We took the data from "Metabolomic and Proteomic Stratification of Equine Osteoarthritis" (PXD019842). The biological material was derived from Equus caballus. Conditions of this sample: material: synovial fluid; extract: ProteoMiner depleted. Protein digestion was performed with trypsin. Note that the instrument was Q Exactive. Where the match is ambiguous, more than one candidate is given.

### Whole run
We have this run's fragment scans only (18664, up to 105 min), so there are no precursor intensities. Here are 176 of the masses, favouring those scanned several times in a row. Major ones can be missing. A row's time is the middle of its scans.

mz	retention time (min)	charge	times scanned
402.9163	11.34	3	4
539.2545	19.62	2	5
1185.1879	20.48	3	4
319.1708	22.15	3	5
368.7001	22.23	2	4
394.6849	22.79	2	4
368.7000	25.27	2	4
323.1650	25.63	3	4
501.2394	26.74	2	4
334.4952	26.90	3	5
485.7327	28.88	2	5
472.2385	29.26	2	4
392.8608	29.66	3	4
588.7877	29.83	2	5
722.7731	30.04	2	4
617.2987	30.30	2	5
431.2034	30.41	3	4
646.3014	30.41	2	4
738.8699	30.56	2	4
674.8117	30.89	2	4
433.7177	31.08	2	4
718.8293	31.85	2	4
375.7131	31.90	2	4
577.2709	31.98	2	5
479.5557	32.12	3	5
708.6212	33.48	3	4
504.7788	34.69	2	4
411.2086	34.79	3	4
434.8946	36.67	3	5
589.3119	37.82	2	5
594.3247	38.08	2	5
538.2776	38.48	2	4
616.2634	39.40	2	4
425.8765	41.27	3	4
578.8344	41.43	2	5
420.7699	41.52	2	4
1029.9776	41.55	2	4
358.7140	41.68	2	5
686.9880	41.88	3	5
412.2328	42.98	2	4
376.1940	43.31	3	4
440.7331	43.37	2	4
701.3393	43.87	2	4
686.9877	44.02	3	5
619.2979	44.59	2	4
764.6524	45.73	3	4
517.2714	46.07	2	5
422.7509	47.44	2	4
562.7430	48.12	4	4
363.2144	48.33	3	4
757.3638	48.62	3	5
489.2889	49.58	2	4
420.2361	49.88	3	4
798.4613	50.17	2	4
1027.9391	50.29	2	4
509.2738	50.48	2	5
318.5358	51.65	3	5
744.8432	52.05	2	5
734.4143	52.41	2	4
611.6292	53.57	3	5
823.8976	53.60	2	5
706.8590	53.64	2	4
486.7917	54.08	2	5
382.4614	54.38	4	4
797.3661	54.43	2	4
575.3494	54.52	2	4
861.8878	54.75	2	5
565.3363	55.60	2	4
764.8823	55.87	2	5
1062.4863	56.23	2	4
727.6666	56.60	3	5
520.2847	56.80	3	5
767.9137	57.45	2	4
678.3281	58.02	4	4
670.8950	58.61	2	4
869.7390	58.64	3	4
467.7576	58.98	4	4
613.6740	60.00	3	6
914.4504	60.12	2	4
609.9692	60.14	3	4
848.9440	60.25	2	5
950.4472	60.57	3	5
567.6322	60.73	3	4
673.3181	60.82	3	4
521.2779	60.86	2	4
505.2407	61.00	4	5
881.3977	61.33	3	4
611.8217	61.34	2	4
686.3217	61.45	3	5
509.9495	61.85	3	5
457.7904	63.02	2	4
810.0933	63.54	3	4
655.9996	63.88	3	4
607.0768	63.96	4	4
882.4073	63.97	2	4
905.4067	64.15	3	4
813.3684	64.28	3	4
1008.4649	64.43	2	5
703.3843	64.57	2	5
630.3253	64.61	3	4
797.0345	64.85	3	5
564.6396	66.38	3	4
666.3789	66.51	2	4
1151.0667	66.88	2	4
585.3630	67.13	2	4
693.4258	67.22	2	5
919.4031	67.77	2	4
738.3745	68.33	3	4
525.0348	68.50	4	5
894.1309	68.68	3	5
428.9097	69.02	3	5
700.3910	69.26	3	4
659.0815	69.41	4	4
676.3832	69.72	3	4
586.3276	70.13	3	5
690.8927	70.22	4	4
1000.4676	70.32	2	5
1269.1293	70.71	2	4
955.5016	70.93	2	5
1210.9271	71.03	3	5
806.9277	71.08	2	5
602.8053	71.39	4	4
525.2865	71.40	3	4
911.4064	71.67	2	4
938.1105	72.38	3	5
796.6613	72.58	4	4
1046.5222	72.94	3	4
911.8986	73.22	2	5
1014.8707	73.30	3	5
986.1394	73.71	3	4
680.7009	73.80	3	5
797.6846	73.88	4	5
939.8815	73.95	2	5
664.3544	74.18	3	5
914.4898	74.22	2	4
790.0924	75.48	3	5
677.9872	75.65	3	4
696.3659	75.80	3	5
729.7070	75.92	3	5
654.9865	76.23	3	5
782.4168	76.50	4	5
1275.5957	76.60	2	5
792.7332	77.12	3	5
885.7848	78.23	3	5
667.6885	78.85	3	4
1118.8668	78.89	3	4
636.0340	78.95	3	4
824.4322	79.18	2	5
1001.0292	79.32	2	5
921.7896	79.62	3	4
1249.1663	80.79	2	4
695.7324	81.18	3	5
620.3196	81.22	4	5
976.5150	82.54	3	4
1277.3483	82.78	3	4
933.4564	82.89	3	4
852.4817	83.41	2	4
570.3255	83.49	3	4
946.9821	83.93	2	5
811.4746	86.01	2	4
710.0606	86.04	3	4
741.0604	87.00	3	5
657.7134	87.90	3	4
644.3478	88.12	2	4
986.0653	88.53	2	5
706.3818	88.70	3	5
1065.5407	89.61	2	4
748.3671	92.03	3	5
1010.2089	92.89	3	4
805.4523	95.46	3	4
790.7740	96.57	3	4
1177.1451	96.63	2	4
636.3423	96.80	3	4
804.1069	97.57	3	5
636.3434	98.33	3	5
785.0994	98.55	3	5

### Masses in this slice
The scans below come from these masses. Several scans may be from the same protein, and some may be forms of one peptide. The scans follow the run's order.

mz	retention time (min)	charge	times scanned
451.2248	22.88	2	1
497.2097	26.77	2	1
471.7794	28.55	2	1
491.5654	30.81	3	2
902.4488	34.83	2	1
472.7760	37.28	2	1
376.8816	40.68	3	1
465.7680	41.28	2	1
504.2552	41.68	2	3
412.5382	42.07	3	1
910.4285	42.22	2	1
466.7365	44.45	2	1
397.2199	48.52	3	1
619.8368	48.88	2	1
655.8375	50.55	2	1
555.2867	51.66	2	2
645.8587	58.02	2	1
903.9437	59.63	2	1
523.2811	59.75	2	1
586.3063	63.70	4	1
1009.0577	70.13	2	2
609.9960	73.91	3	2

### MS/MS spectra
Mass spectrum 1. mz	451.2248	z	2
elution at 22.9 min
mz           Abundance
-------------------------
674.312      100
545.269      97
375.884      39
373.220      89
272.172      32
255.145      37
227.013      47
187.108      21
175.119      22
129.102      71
Possible peptides:
#1 AGVEGDTPR (confidence 0.99)
Protein: Dihydropyrimidinase like 3 (DPYSL3, A0A9L0SCI0)
Fragment matches: 674.312: y6+, 545.269: y5+, 373.220: y3+, 255.145: y2-NH3+, 272.172: y2+, 175.119: y1+

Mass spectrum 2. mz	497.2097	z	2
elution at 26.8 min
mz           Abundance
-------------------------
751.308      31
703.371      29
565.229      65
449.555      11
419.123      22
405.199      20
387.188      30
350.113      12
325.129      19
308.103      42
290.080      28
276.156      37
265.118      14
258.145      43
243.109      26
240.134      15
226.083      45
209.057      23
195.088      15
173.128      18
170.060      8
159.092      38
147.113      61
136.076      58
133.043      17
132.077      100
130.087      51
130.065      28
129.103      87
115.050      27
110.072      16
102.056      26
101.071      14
Possible peptides:
#1 NQWC[Carbamidomethyl]EEK (confidence 0.99)
Protein: S-phase kinase-associated protein 1-like protein (K9KFE5)
Fragment matches: 129.103: y1-H2O+, 565.229: y4+, 147.113: y1+, 130.087: y1-NH3+, 226.083: b2-NH3+, 258.145: y2-H2O+, 159.092: immonium W, 276.156: y2+, 751.308: y5+, 387.188: y3-H2O+, 290.080: internal C[Carbamidomethyl]E, 102.056: immonium E, 243.109: b2+, 419.123: internal C[Carbamidomethyl]EE, 405.199: y3+, 133.043: immonium C(cam), 101.071: immonium Q

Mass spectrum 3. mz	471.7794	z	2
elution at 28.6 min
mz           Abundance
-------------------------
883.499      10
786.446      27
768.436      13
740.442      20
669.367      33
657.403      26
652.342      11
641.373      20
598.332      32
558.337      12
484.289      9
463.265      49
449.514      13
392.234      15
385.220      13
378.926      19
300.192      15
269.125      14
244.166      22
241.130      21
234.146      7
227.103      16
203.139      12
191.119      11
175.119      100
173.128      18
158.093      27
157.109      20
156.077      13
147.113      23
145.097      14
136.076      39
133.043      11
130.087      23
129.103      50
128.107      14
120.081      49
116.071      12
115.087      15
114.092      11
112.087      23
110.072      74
Possible peptides:
#1 REVVNAVR (confidence 0.99)
Protein: Collagen alpha-3(VI) chain (COL6A3, A0A5F5PTP6)
Fragment matches: 175.119: y1+, 463.265: p-NH3++, 669.367: b6+, 598.332: b5+, 786.446: y7+, 158.093: y1-NH3+, 657.403: y6+, 112.087: immonium R-NH3, 740.442: a7+, 641.373: a6+, 157.109: y1-H2O+, 269.125: b2-NH3+, 385.220: b3+, 768.436: b7+, 558.337: y5+, 652.342: b6-NH3+, 484.289: b4+

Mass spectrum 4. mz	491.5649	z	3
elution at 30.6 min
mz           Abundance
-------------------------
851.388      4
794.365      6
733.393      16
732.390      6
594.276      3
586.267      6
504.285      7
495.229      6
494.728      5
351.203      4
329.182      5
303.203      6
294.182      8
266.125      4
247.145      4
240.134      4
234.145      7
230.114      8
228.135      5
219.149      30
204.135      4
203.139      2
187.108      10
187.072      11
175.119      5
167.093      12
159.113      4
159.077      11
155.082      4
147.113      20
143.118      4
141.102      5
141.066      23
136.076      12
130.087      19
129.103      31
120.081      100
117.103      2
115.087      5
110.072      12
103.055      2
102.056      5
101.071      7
Possible peptides:
#1 ADVQAH[Carbamidomethyl]GEGQEFK (confidence 0.25)
#2 ADVQAHGEGQE[Carbamidomethyl]FK (confidence 0.25)
#3 ADVQAHGE[Carbamidomethyl]GQEFK (confidence 0.25)
Localization is not certain.
Protein: Inter-alpha-trypsin inhibitor heavy chain H1 (ITIH1, A0A9L0S1S1), if the peptide is right
Fragment matches (first sequence): 120.081: immonium F, 129.103: y1-H2O+, 147.113: y1+, 130.087: y1-NH3+, 110.072: immonium H, 159.077: a2+, 187.072: b2+, 294.182: y2+, 101.071: immonium Q, 495.229: y8++ 13C, 794.365: y7+, 228.135: internal VQ, 494.728: y8++, 102.056: immonium E, 266.125: internal AH[Carbamidomethyl], 594.276: y10++

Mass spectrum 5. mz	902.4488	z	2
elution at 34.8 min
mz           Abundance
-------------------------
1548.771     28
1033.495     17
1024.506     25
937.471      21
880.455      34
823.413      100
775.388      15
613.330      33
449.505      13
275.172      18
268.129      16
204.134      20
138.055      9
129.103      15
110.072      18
Possible peptides: no confident match

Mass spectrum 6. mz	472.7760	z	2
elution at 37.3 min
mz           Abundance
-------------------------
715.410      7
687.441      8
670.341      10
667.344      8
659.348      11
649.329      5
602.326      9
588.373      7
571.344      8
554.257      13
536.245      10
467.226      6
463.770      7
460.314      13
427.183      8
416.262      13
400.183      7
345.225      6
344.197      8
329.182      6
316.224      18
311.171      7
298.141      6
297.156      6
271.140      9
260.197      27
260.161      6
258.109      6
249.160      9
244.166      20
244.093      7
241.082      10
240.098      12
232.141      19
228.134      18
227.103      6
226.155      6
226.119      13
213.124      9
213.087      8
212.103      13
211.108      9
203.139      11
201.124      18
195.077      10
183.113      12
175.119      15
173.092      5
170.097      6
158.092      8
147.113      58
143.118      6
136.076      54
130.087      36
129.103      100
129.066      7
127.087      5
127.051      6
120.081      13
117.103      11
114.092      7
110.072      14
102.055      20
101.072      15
Possible peptides:
#1 QEVQSLIK (confidence 0.99)
Protein: Dihydropyrimidinase like 3 (DPYSL3, A0A9L0SCI0)
Fragment matches: 129.103: y1-H2O+, 147.113: y1+, 130.087: y1-NH3+, 260.197: y2+, 102.055: immonium E, 101.072: a1+, 554.257: b5-H2O+, 460.314: y4+, 240.098: b2-H2O+, 241.082: b2-NH3+, 687.441: y6+, 667.344: b6-H2O+, 571.344: y5-NH3+, 463.770: p-H2O++, 588.373: y5+, 467.226: b4-H2O+, 258.109: b2+, 329.182: a3+

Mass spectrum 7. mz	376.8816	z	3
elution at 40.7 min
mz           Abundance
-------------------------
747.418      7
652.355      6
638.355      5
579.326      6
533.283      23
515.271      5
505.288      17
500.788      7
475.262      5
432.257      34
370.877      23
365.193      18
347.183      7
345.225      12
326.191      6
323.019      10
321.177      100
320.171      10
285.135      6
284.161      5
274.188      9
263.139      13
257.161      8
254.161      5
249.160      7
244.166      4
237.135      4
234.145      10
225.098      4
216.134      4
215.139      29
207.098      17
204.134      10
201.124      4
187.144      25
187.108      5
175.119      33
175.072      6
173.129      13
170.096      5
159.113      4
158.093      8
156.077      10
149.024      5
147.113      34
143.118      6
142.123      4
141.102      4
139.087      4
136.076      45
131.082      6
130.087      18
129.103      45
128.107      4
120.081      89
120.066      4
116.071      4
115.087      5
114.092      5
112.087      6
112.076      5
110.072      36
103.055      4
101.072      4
Possible peptides:
#1 QPRPAFSAVR (confidence 0.99)
Protein: Complement C1q subcomponent subunit A (C1QA, A0A9L0RPF6)
Fragment matches: 120.081: immonium F, 432.257: y4+, 175.119: y1+, 533.283: b5-NH3+, 370.877: p-H2O+++, 365.193: b3-NH3+, 345.225: y3+, 274.188: y2+, 158.093: y1-NH3+, 257.161: y2-NH3+, 747.418: y7+, 500.788: y9++, 112.087: immonium R-NH3, 579.326: y5+, 101.072: a1+

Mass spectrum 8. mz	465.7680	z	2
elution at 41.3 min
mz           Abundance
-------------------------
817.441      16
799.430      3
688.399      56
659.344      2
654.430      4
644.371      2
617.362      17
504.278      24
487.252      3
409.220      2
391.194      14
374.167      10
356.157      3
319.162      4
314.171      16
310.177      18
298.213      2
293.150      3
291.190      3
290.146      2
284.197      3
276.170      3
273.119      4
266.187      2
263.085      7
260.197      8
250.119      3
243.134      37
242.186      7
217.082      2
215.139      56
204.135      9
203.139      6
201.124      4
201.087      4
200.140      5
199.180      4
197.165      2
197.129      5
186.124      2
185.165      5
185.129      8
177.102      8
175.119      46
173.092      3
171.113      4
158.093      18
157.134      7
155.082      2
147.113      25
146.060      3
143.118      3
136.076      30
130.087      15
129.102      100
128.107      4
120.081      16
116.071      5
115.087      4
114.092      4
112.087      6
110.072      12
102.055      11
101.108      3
Possible peptides:
#1 LEALITDR (confidence 0.99)
Protein: Phosphoglucomutase-1 (PGM1, F6X8Q2)
Fragment matches: 215.139: a2+, 688.399: y6+, 175.119: y1+, 243.134: b2+, 504.278: y4+, 158.093: y1-NH3+, 617.362: y5+, 817.441: y7+, 314.171: b3+, 391.194: y3+, 102.055: immonium E, 374.167: y3-NH3+, 185.129: internal AL, 157.134: internal AL-CO, 112.087: immonium R-NH3, 201.087: internal EA, 273.119: y2-NH3+, 487.252: y4-NH3+, 799.430: y7-H2O+, 173.092: internal EA-CO, 290.146: y2+, 298.213: internal ALI, 217.082: internal TD, 409.220: y7++

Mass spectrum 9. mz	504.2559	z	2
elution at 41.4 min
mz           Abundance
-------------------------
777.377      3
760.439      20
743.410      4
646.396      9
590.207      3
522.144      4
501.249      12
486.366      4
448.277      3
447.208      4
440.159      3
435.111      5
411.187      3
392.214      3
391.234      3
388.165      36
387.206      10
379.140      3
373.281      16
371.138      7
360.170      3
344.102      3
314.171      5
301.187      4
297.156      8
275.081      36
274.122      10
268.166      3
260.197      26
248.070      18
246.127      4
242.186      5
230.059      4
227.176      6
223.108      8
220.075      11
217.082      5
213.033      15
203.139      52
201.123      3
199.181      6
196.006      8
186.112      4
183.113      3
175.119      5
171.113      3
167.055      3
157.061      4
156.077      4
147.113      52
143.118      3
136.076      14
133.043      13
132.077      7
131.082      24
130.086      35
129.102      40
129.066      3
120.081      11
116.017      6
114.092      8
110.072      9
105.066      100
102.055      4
Possible peptides:
#1 SC[Carbamidomethyl]NC[Carbamidomethyl]LLLK (confidence 0.99)
Protein: phosphopyruvate hydratase (ENO1, A0A3Q2IEM4)
Fragment matches: 147.113: y1+, 129.102: y1-H2O+, 388.165: internal NC[Carbamidomethyl]L, 130.086: y1-NH3+, 260.197: y2+, 760.439: y6+, 248.070: b2+, 373.281: y3+, 133.043: immonium C(cam), 501.249: internal NC[Carbamidomethyl]LL, 220.075: a2+, 387.206: internal C[Carbamidomethyl]LL, 646.396: y5+, 242.186: y2-H2O+, 435.111: internal C[Carbamidomethyl]NC[Carbamidomethyl], 486.366: y4+, 743.410: y6-NH3+, 230.059: b2-H2O+, 522.144: b4+, 344.102: b3-H2O+

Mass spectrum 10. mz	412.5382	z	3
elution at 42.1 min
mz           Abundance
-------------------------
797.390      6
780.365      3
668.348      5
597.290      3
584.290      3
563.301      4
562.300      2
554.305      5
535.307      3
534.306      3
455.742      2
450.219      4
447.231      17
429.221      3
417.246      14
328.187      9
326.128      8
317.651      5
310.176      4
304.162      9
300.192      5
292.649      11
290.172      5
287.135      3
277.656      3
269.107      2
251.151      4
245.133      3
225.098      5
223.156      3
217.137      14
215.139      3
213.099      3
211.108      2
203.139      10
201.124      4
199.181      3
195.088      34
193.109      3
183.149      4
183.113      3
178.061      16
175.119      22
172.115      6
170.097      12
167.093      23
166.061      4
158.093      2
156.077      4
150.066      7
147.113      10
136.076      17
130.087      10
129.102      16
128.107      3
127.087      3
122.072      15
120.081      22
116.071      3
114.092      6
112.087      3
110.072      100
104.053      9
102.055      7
Possible peptides:
#1 GHMLENHIER (confidence 0.99)
Protein: Inter-alpha-trypsin inhibitor heavy chain H1 (ITIH1, A0A9L0S1S1)
Fragment matches: 110.072: immonium H, 195.088: b2+, 167.093: a2+, 175.119: y1+, 447.231: y7-NH3++, 417.246: y3+, 217.137: internal ML-CO, 304.162: y2+, 104.053: immonium M, 326.128: b3+, 102.055: immonium E, 797.390: y6+, 668.348: y5+, 554.305: y4+, 251.151: internal HI, 277.656: y4++, 245.133: internal ML, 780.365: y6-NH3+, 112.087: immonium R-NH3, 223.156: internal HI-CO, 287.135: y2-NH3+, 158.093: y1-NH3+, 269.107: internal HM, 455.742: y7++

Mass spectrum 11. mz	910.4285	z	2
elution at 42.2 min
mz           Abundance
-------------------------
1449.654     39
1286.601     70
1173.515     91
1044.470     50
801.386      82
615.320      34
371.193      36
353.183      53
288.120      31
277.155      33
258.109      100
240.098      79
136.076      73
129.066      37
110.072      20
Possible peptides:
#1 EQLYLEQDGEAGPQSR (confidence 0.90)
Protein: Drebrin-like protein (DBNL, A0A5F5PJ10)
Fragment matches: 258.109: b2+, 1173.515: y11+, 801.386: y8+, 240.098: b2-H2O+, 136.076: immonium Y, 1286.601: y12+, 353.183: b3-H2O+, 1044.470: y10+, 1449.654: y13+, 129.066: internal AG, 371.193: b3+, 615.320: y6+, 277.155: internal LY

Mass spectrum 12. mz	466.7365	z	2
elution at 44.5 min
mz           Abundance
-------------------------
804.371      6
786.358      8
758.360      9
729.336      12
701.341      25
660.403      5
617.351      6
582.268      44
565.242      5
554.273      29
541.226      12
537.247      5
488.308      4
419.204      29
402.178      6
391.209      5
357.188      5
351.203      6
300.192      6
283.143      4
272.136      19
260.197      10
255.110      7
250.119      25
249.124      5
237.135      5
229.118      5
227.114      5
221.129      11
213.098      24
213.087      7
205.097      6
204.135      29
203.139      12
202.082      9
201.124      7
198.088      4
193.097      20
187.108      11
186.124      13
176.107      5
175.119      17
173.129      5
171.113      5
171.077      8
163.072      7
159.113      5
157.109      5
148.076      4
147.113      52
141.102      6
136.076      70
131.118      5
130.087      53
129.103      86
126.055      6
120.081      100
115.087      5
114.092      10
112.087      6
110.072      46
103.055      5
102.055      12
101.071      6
Possible peptides:
#1 RDFYFGK (confidence 0.98)
Protein: Microtubule-associated protein RP/EB family member 1 (MAPRE1, A0A3Q2KTH0)
Fragment matches: 120.081: immonium F, 129.103: y1-H2O+, 136.076: immonium Y, 130.087: y1-NH3+, 147.113: y1+, 582.268: b4+, 419.204: b3+, 204.135: y2+, 554.273: a4+, 701.341: a5+, 272.136: b2+, 186.124: y2-H2O+, 729.336: b5+, 187.108: y2-NH3+, 758.360: a6+, 786.358: b6+, 255.110: b2-NH3+, 112.087: immonium R-NH3, 205.097: internal FG, 351.203: y3+, 402.178: b3-NH3+, 249.124: y4-NH3++, 565.242: b4-NH3+, 391.209: a3+

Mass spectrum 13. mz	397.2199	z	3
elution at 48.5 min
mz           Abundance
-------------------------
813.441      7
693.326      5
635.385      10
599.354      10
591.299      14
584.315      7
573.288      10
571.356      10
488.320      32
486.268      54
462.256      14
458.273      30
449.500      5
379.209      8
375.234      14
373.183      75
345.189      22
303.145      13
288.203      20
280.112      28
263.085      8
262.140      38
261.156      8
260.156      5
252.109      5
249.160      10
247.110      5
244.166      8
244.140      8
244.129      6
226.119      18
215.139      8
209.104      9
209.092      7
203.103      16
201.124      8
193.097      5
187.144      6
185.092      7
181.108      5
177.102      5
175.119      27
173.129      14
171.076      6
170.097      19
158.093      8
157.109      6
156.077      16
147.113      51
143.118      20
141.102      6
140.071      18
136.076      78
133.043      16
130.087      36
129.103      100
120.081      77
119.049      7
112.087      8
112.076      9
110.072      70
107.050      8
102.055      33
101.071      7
Possible peptides:
#1 RSELLESLDK (confidence 0.99)
Protein: Pregnancy zone protein (LOC100061763, F6REX3)
Fragment matches: 129.103: y1-H2O+, 373.183: b3+, 486.268: b4+, 147.113: y1+, 262.140: y2+, 130.087: y1-NH3+, 102.055: immonium E, 458.273: a4+, 345.189: a3+, 591.299: y5+, 462.256: y4+, 599.354: b5+, 571.356: a5+, 573.288: y5-H2O+, 244.140: b2+, 112.087: immonium R-NH3, 244.129: y2-H2O+

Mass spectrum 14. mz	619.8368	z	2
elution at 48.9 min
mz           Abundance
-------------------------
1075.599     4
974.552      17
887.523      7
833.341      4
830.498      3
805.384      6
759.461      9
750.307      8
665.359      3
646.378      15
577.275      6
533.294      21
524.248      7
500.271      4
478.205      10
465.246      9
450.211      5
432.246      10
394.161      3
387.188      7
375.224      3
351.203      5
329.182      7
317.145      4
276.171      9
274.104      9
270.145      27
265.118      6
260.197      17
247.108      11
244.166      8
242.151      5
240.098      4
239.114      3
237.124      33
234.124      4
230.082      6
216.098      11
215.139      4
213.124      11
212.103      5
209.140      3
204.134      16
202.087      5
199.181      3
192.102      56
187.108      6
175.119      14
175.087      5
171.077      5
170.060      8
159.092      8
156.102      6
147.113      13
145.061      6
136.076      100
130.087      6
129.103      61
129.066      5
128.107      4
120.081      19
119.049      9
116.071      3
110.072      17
Possible peptides:
#1 YTSGALLTGDLK (confidence 0.99)
Protein: Tryptophan--tRNA ligase, cytoplasmic (WARS1, A0A9L0R368)
Fragment matches: 136.076: immonium Y, 129.103: y1-H2O+, 237.124: a2+, 533.294: y5+, 260.197: y2+, 974.552: y10+, 646.378: y6+, 147.113: y1+, 247.108: b2-H2O+, 216.098: internal SGA, 432.246: y4+, 274.104: internal TGD, 759.461: y7+, 329.182: internal SGAL, 387.188: internal LTGD, 887.523: y9+, 265.118: b2+, 130.087: y1-NH3+, 242.151: internal GAL, 317.145: internal TSGA, 1075.599: y11+, 375.224: y3+, 830.498: y8+

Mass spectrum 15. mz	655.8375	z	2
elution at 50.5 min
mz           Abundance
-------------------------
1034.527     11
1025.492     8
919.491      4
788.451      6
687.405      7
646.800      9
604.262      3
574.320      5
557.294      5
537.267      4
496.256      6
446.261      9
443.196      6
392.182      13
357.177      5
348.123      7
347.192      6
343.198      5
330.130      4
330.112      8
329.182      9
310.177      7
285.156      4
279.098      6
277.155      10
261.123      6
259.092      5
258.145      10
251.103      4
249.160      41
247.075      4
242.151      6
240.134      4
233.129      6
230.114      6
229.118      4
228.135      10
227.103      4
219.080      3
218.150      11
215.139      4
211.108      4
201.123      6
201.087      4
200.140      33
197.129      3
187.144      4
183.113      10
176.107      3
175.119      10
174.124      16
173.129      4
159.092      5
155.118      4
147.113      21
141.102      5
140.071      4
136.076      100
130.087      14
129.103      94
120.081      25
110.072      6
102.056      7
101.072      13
Possible peptides:
#1 LYDMTIQVEAK (confidence 0.99)
Protein: Pregnancy zone protein (LOC100061763, F6REX3)
Fragment matches: 136.076: immonium Y, 129.103: y1-H2O+, 249.160: a2+, 200.140: y2-H2O+, 147.113: y1+, 130.087: y1-NH3+, 392.182: b3+, 101.072: immonium Q, 218.150: y2+, 1034.527: y9+, 228.135: internal QV, 277.155: b2+, 446.261: y4+, 329.182: y3-H2O+, 330.112: internal DMT-H2O, 687.405: y6+, 102.056: immonium E, 348.123: internal DMT, 242.151: internal IQ, 347.192: y3+, 788.451: y7+, 279.098: internal YD, 201.123: y2-NH3+, 574.320: y5+, 357.177: internal QVE, 343.198: internal TIQ, 557.294: y5-NH3+, 211.108: internal VE-H2O, 201.087: internal EA, 187.144: internal TI-CO, 229.118: internal VE, 251.103: internal YD-CO, 919.491: y8+, 215.139: internal TI, 247.075: internal DM, 197.129: internal TI-H2O, 219.080: internal DM-CO

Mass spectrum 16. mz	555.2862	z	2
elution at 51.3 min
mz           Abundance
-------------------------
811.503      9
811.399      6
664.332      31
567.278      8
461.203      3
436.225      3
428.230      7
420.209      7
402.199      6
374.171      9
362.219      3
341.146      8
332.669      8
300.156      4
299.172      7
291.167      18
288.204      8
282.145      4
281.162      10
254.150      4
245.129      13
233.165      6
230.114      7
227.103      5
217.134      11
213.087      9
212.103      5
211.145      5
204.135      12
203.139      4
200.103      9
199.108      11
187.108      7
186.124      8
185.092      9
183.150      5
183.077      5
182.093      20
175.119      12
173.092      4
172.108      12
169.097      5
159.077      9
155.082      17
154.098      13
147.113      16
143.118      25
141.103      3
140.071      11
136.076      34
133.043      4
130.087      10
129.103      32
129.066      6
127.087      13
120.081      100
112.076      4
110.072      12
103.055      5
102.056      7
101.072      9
Possible peptides:
#1 QAVFPFESGK (confidence 0.99)
Protein: Galectin (LGALS3, A0A3Q2GXQ7)
Fragment matches: 120.081: immonium F, 129.103: y1-H2O+, 664.332: y6+, 182.093: b2-H2O+, 291.167: y3+, 147.113: y1+, 245.129: internal FP, 204.135: y2+, 172.108: a2+, 217.134: internal FP-CO, 281.162: b3-H2O+, 130.087: y1-NH3+, 374.171: internal PFE, 200.103: b2+, 101.072: a1+, 567.278: y5+, 332.669: y6++, 186.124: y2-H2O+, 102.056: immonium E, 428.230: b4-H2O+, 420.209: y4+, 299.172: b3+, 187.108: y2-NH3+, 811.399: y7+, 402.199: y4-H2O+, 183.077: b2-NH3+, 282.145: b3-NH3+, 461.203: internal PFES

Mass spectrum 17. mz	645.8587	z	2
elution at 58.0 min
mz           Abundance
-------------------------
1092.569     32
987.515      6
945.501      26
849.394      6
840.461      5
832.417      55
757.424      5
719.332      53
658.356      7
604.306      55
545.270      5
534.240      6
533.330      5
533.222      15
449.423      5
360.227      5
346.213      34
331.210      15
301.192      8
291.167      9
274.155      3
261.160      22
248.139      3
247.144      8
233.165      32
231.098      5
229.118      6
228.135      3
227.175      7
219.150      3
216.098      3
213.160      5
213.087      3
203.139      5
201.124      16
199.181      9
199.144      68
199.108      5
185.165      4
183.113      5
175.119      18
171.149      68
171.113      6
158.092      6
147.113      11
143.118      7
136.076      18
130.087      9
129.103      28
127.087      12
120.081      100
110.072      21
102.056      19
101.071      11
Possible peptides:
#1 VVFLIDGSEGVR (confidence 0.99)
Protein: Collagen alpha-3(VI) chain (COL6A3, A0A5F5PTP6)
Fragment matches: 120.081: immonium F, 171.149: a2+, 199.144: b2+, 832.417: y8+, 604.306: y6+, 719.332: y7+, 346.213: b3+, 233.165: internal FL-CO, 1092.569: y10+, 945.501: y9+, 261.160: internal FL, 102.056: immonium E, 175.119: y1+, 201.124: internal ID-CO, 331.210: y3+, 199.181: internal LI-CO, 247.144: internal VF, 227.175: internal LI, 229.118: internal ID, 158.092: y1-NH3+, 360.227: internal VFL, 219.150: internal VF-CO

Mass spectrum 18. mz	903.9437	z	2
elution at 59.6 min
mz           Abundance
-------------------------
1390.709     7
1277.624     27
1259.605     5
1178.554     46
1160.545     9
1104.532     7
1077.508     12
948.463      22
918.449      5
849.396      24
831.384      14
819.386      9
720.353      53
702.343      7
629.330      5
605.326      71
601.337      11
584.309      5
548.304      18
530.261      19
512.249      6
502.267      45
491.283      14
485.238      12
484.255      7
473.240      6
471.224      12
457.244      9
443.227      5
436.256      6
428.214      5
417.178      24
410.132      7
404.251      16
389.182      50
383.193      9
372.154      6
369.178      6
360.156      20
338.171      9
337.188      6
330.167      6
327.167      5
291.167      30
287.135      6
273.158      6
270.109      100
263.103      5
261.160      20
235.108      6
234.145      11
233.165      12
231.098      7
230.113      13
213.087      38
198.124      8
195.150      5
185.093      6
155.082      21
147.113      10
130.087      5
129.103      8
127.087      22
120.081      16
Possible peptides:
#1 GPDFLVTEVEN[Deamidated]GGSLGSK (confidence 0.99)
Protein: Pyruvate kinase (PKM, A0A3Q2I196)
Fragment matches: 270.109: b3+, 605.326: y7+, 720.353: y8+, 389.182: a4+, 1178.554: y12+, 502.267: a5+, 213.087: internal PD, 291.167: y3+, 1277.624: y13+, 849.396: y9+, 417.178: b4+, 948.463: y10+, 127.087: a2+, 155.082: b2+, 360.156: internal PDF, 261.160: internal FL, 530.261: b5+, 548.304: y6+, 404.251: y4+, 120.081: immonium F, 831.384: y9-H2O+, 491.283: y5+, 233.165: internal FL-CO, 1077.508: y11+, 234.145: y2+, 601.337: a6+, 147.113: y1+, 1160.545: y12-H2O+, 129.103: y1-H2O+, 1390.709: y14+, 231.098: internal TE, 702.343: y8-H2O+, 273.158: y3-H2O+, 330.167: internal VTE, 512.249: b5-H2O+, 185.093: internal PD-CO, 473.240: internal PDFL, 235.108: internal DF-CO, 130.087: y1-NH3+, 263.103: internal DF, 629.330: b6+, 1259.605: y13-H2O+

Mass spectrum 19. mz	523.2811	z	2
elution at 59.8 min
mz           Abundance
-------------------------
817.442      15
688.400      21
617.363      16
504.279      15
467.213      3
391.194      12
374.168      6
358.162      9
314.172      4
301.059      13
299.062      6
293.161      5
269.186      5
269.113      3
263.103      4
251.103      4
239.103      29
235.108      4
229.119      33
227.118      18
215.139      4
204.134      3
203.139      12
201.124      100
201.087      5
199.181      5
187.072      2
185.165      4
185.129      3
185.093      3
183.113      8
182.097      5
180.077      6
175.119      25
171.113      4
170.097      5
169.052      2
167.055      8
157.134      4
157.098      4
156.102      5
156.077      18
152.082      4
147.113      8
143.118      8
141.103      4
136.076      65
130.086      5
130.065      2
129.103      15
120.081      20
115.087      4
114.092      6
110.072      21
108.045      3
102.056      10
Against scan 8, this peptide measures about 115.03 Da heavier. The peaks in common include that scan's y1+, y3+, y4+, y5+, y6+ and y7+. Shifted by that mass: scan 8's b2+ to 358.162 (b3+ here).
Possible peptides:
#1 DLEALITDR (confidence 0.99)
Protein: Phosphoglucomutase-1 (PGM1, F6X8Q2)
Fragment matches: 201.124: a2+, 229.119: b2+, 175.119: y1+, 688.400: y6+, 617.363: y5+, 817.442: y7+, 504.279: y4+, 391.194: y3+, 102.056: immonium E, 358.162: b3+, 374.168: y3-NH3+, 314.172: internal LEA

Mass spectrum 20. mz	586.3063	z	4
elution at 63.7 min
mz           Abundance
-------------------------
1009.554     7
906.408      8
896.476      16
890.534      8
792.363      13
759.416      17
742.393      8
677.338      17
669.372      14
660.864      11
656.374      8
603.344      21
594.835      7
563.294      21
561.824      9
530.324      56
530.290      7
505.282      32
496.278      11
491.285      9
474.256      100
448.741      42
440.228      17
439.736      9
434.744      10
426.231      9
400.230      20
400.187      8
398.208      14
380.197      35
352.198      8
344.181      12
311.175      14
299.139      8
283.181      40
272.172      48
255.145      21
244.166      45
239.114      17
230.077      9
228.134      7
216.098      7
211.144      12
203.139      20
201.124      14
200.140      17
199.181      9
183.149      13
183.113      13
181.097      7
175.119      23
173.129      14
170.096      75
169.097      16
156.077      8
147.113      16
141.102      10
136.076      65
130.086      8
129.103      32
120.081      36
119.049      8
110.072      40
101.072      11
Possible peptides:
#1 QVIRFDHLITNVNDNYQPR (confidence 0.99)
Protein: Adiponectin A (C1QB, F7BUV8)
Fragment matches: 136.076: immonium Y, 272.172: y2+, 448.741: b7++, 110.072: immonium H, 120.081: immonium F, 505.282: b8++, 175.119: y1+, 563.294: y4+, 603.344: b10-H2O++, 255.145: y2-NH3+, 400.230: y3+, 440.228: b7-NH3++, 759.416: b6+, 200.140: a2+, 677.338: y5+, 896.476: b7+, 669.372: b11++, 792.363: y6+, 101.072: a1+, 496.278: b8-H2O++, 561.824: b9++, 439.736: b7-H2O++, 230.077: internal ND, 906.408: y7+, 742.393: b6-NH3+, 1009.554: b8+, 216.098: internal TN, 228.134: b2+

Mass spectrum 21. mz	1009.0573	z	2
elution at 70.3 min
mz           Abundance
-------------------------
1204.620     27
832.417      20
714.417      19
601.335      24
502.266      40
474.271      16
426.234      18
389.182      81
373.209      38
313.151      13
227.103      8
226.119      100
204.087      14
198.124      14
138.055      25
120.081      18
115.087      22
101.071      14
Possible peptides:
#1 PQYLVLVPSQLYSGVPEK (confidence 0.90)
Protein: Pregnancy zone protein (LOC100061763, F6REX3)
Fragment matches: 226.119: b2+, 389.182: b3+, 502.266: b4+, 373.209: y3+, 1204.620: y11+, 601.335: b5+, 714.417: b6+, 426.234: internal PSQL, 474.271: a4+, 198.124: a2+, 101.071: immonium Q, 313.151: internal PSQ, 227.103: internal PE

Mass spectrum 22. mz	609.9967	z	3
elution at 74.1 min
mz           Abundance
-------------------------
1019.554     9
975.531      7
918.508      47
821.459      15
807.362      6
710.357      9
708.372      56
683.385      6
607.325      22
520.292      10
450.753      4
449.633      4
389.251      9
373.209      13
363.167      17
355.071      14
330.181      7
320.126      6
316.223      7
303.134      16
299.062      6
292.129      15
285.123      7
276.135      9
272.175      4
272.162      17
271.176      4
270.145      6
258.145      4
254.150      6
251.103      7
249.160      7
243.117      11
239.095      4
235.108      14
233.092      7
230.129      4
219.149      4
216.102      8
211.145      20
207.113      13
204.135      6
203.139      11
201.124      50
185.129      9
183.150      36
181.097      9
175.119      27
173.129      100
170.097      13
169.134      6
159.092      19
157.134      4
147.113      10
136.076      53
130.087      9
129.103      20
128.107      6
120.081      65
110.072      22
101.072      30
Possible peptides:
#1 SLAYQFVTPLTSMTIR (confidence 0.99)
Protein: Inter-alpha-trypsin inhibitor heavy chain H1 (ITIH1, A0A9L0S1S1)
Fragment matches: 173.129: a2+, 120.081: immonium F, 708.372: y6+, 136.076: immonium Y, 201.124: b2+, 918.508: y8+, 183.150: internal PL-CO, 101.072: immonium Q, 175.119: y1+, 607.325: y5+, 211.145: internal PL, 272.162: b3+, 363.167: internal AYQ, 292.129: internal YQ, 821.459: y7+, 235.108: internal AY, 207.113: internal AY-CO, 520.292: y4+, 1019.554: y9+, 185.129: internal LA, 276.135: internal QF, 389.251: y3+, 710.357: b6+, 320.126: internal TSM, 254.150: b3-H2O+, 157.134: internal LA-CO, 450.753: y8-H2O++, 271.176: y2-NH3+

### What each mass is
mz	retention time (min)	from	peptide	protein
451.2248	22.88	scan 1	AGVEGDTPR	DPYSL3
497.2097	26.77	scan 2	NQWC[Carbamidomethyl]EEK	S-phase kinase-associated protein 1-like protein (K9KFE5)
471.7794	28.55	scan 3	REVVNAVR	COL6A3
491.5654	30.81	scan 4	ADVQAH[Carbamidomethyl]GEGQEFK (only a guess)	ITIH1, if the peptide is right
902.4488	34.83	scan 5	no label	-
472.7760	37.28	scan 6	QEVQSLIK	DPYSL3
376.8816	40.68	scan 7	QPRPAFSAVR	C1QA
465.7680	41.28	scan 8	LEALITDR	PGM1
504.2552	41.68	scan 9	SC[Carbamidomethyl]NC[Carbamidomethyl]LLLK	ENO1
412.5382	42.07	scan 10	GHMLENHIER	ITIH1
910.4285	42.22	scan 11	EQLYLEQDGEAGPQSR	DBNL
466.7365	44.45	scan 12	RDFYFGK	MAPRE1
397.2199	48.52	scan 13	RSELLESLDK	Pregnancy zone protein (F6REX3)
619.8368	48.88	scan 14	YTSGALLTGDLK	WARS1
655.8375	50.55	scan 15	LYDMTIQVEAK	Pregnancy zone protein (F6REX3)
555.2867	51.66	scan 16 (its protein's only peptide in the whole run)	QAVFPFESGK	LGALS3 (rests on one peptide)
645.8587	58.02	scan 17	VVFLIDGSEGVR	COL6A3
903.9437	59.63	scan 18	GPDFLVTEVEN[Deamidated]GGSLGSK	PKM
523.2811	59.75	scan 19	DLEALITDR	PGM1
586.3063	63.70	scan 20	QVIRFDHLITNVNDNYQPR	C1QB
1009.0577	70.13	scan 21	PQYLVLVPSQLYSGVPEK	Pregnancy zone protein (F6REX3)
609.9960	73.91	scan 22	SLAYQFVTPLTSMTIR	ITIH1

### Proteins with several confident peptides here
- Scans 1 and 6: 2 peptides of Dihydropyrimidinase like 3 (DPYSL3, A0A9L0SCI0). These scans cover residues 79-87 and 264-271 of its 684 residues.
- Scans 3 and 17: 2 peptides of Collagen alpha-3(VI) chain (COL6A3, A0A5F5PTP6). These scans cover residues 612-619 and 1136-1147 of its 3273 residues.
- Scans 8 and 19: 2 peptides of Phosphoglucomutase-1 (PGM1, F6X8Q2). These scans cover residues 444-452 of its 592 residues.
- Scans 10 and 22: 2 peptides of Inter-alpha-trypsin inhibitor heavy chain H1 (ITIH1, A0A9L0S1S1). These scans cover residues 554-563 and 596-611 of its 908 residues. Scan 4 may belong here too.
- Scans 13, 15 and 21: 3 peptides of Pregnancy zone protein (LOC100061763, F6REX3). These scans cover residues 28-45, 313-323 and 1168-1177 of its 1477 residues.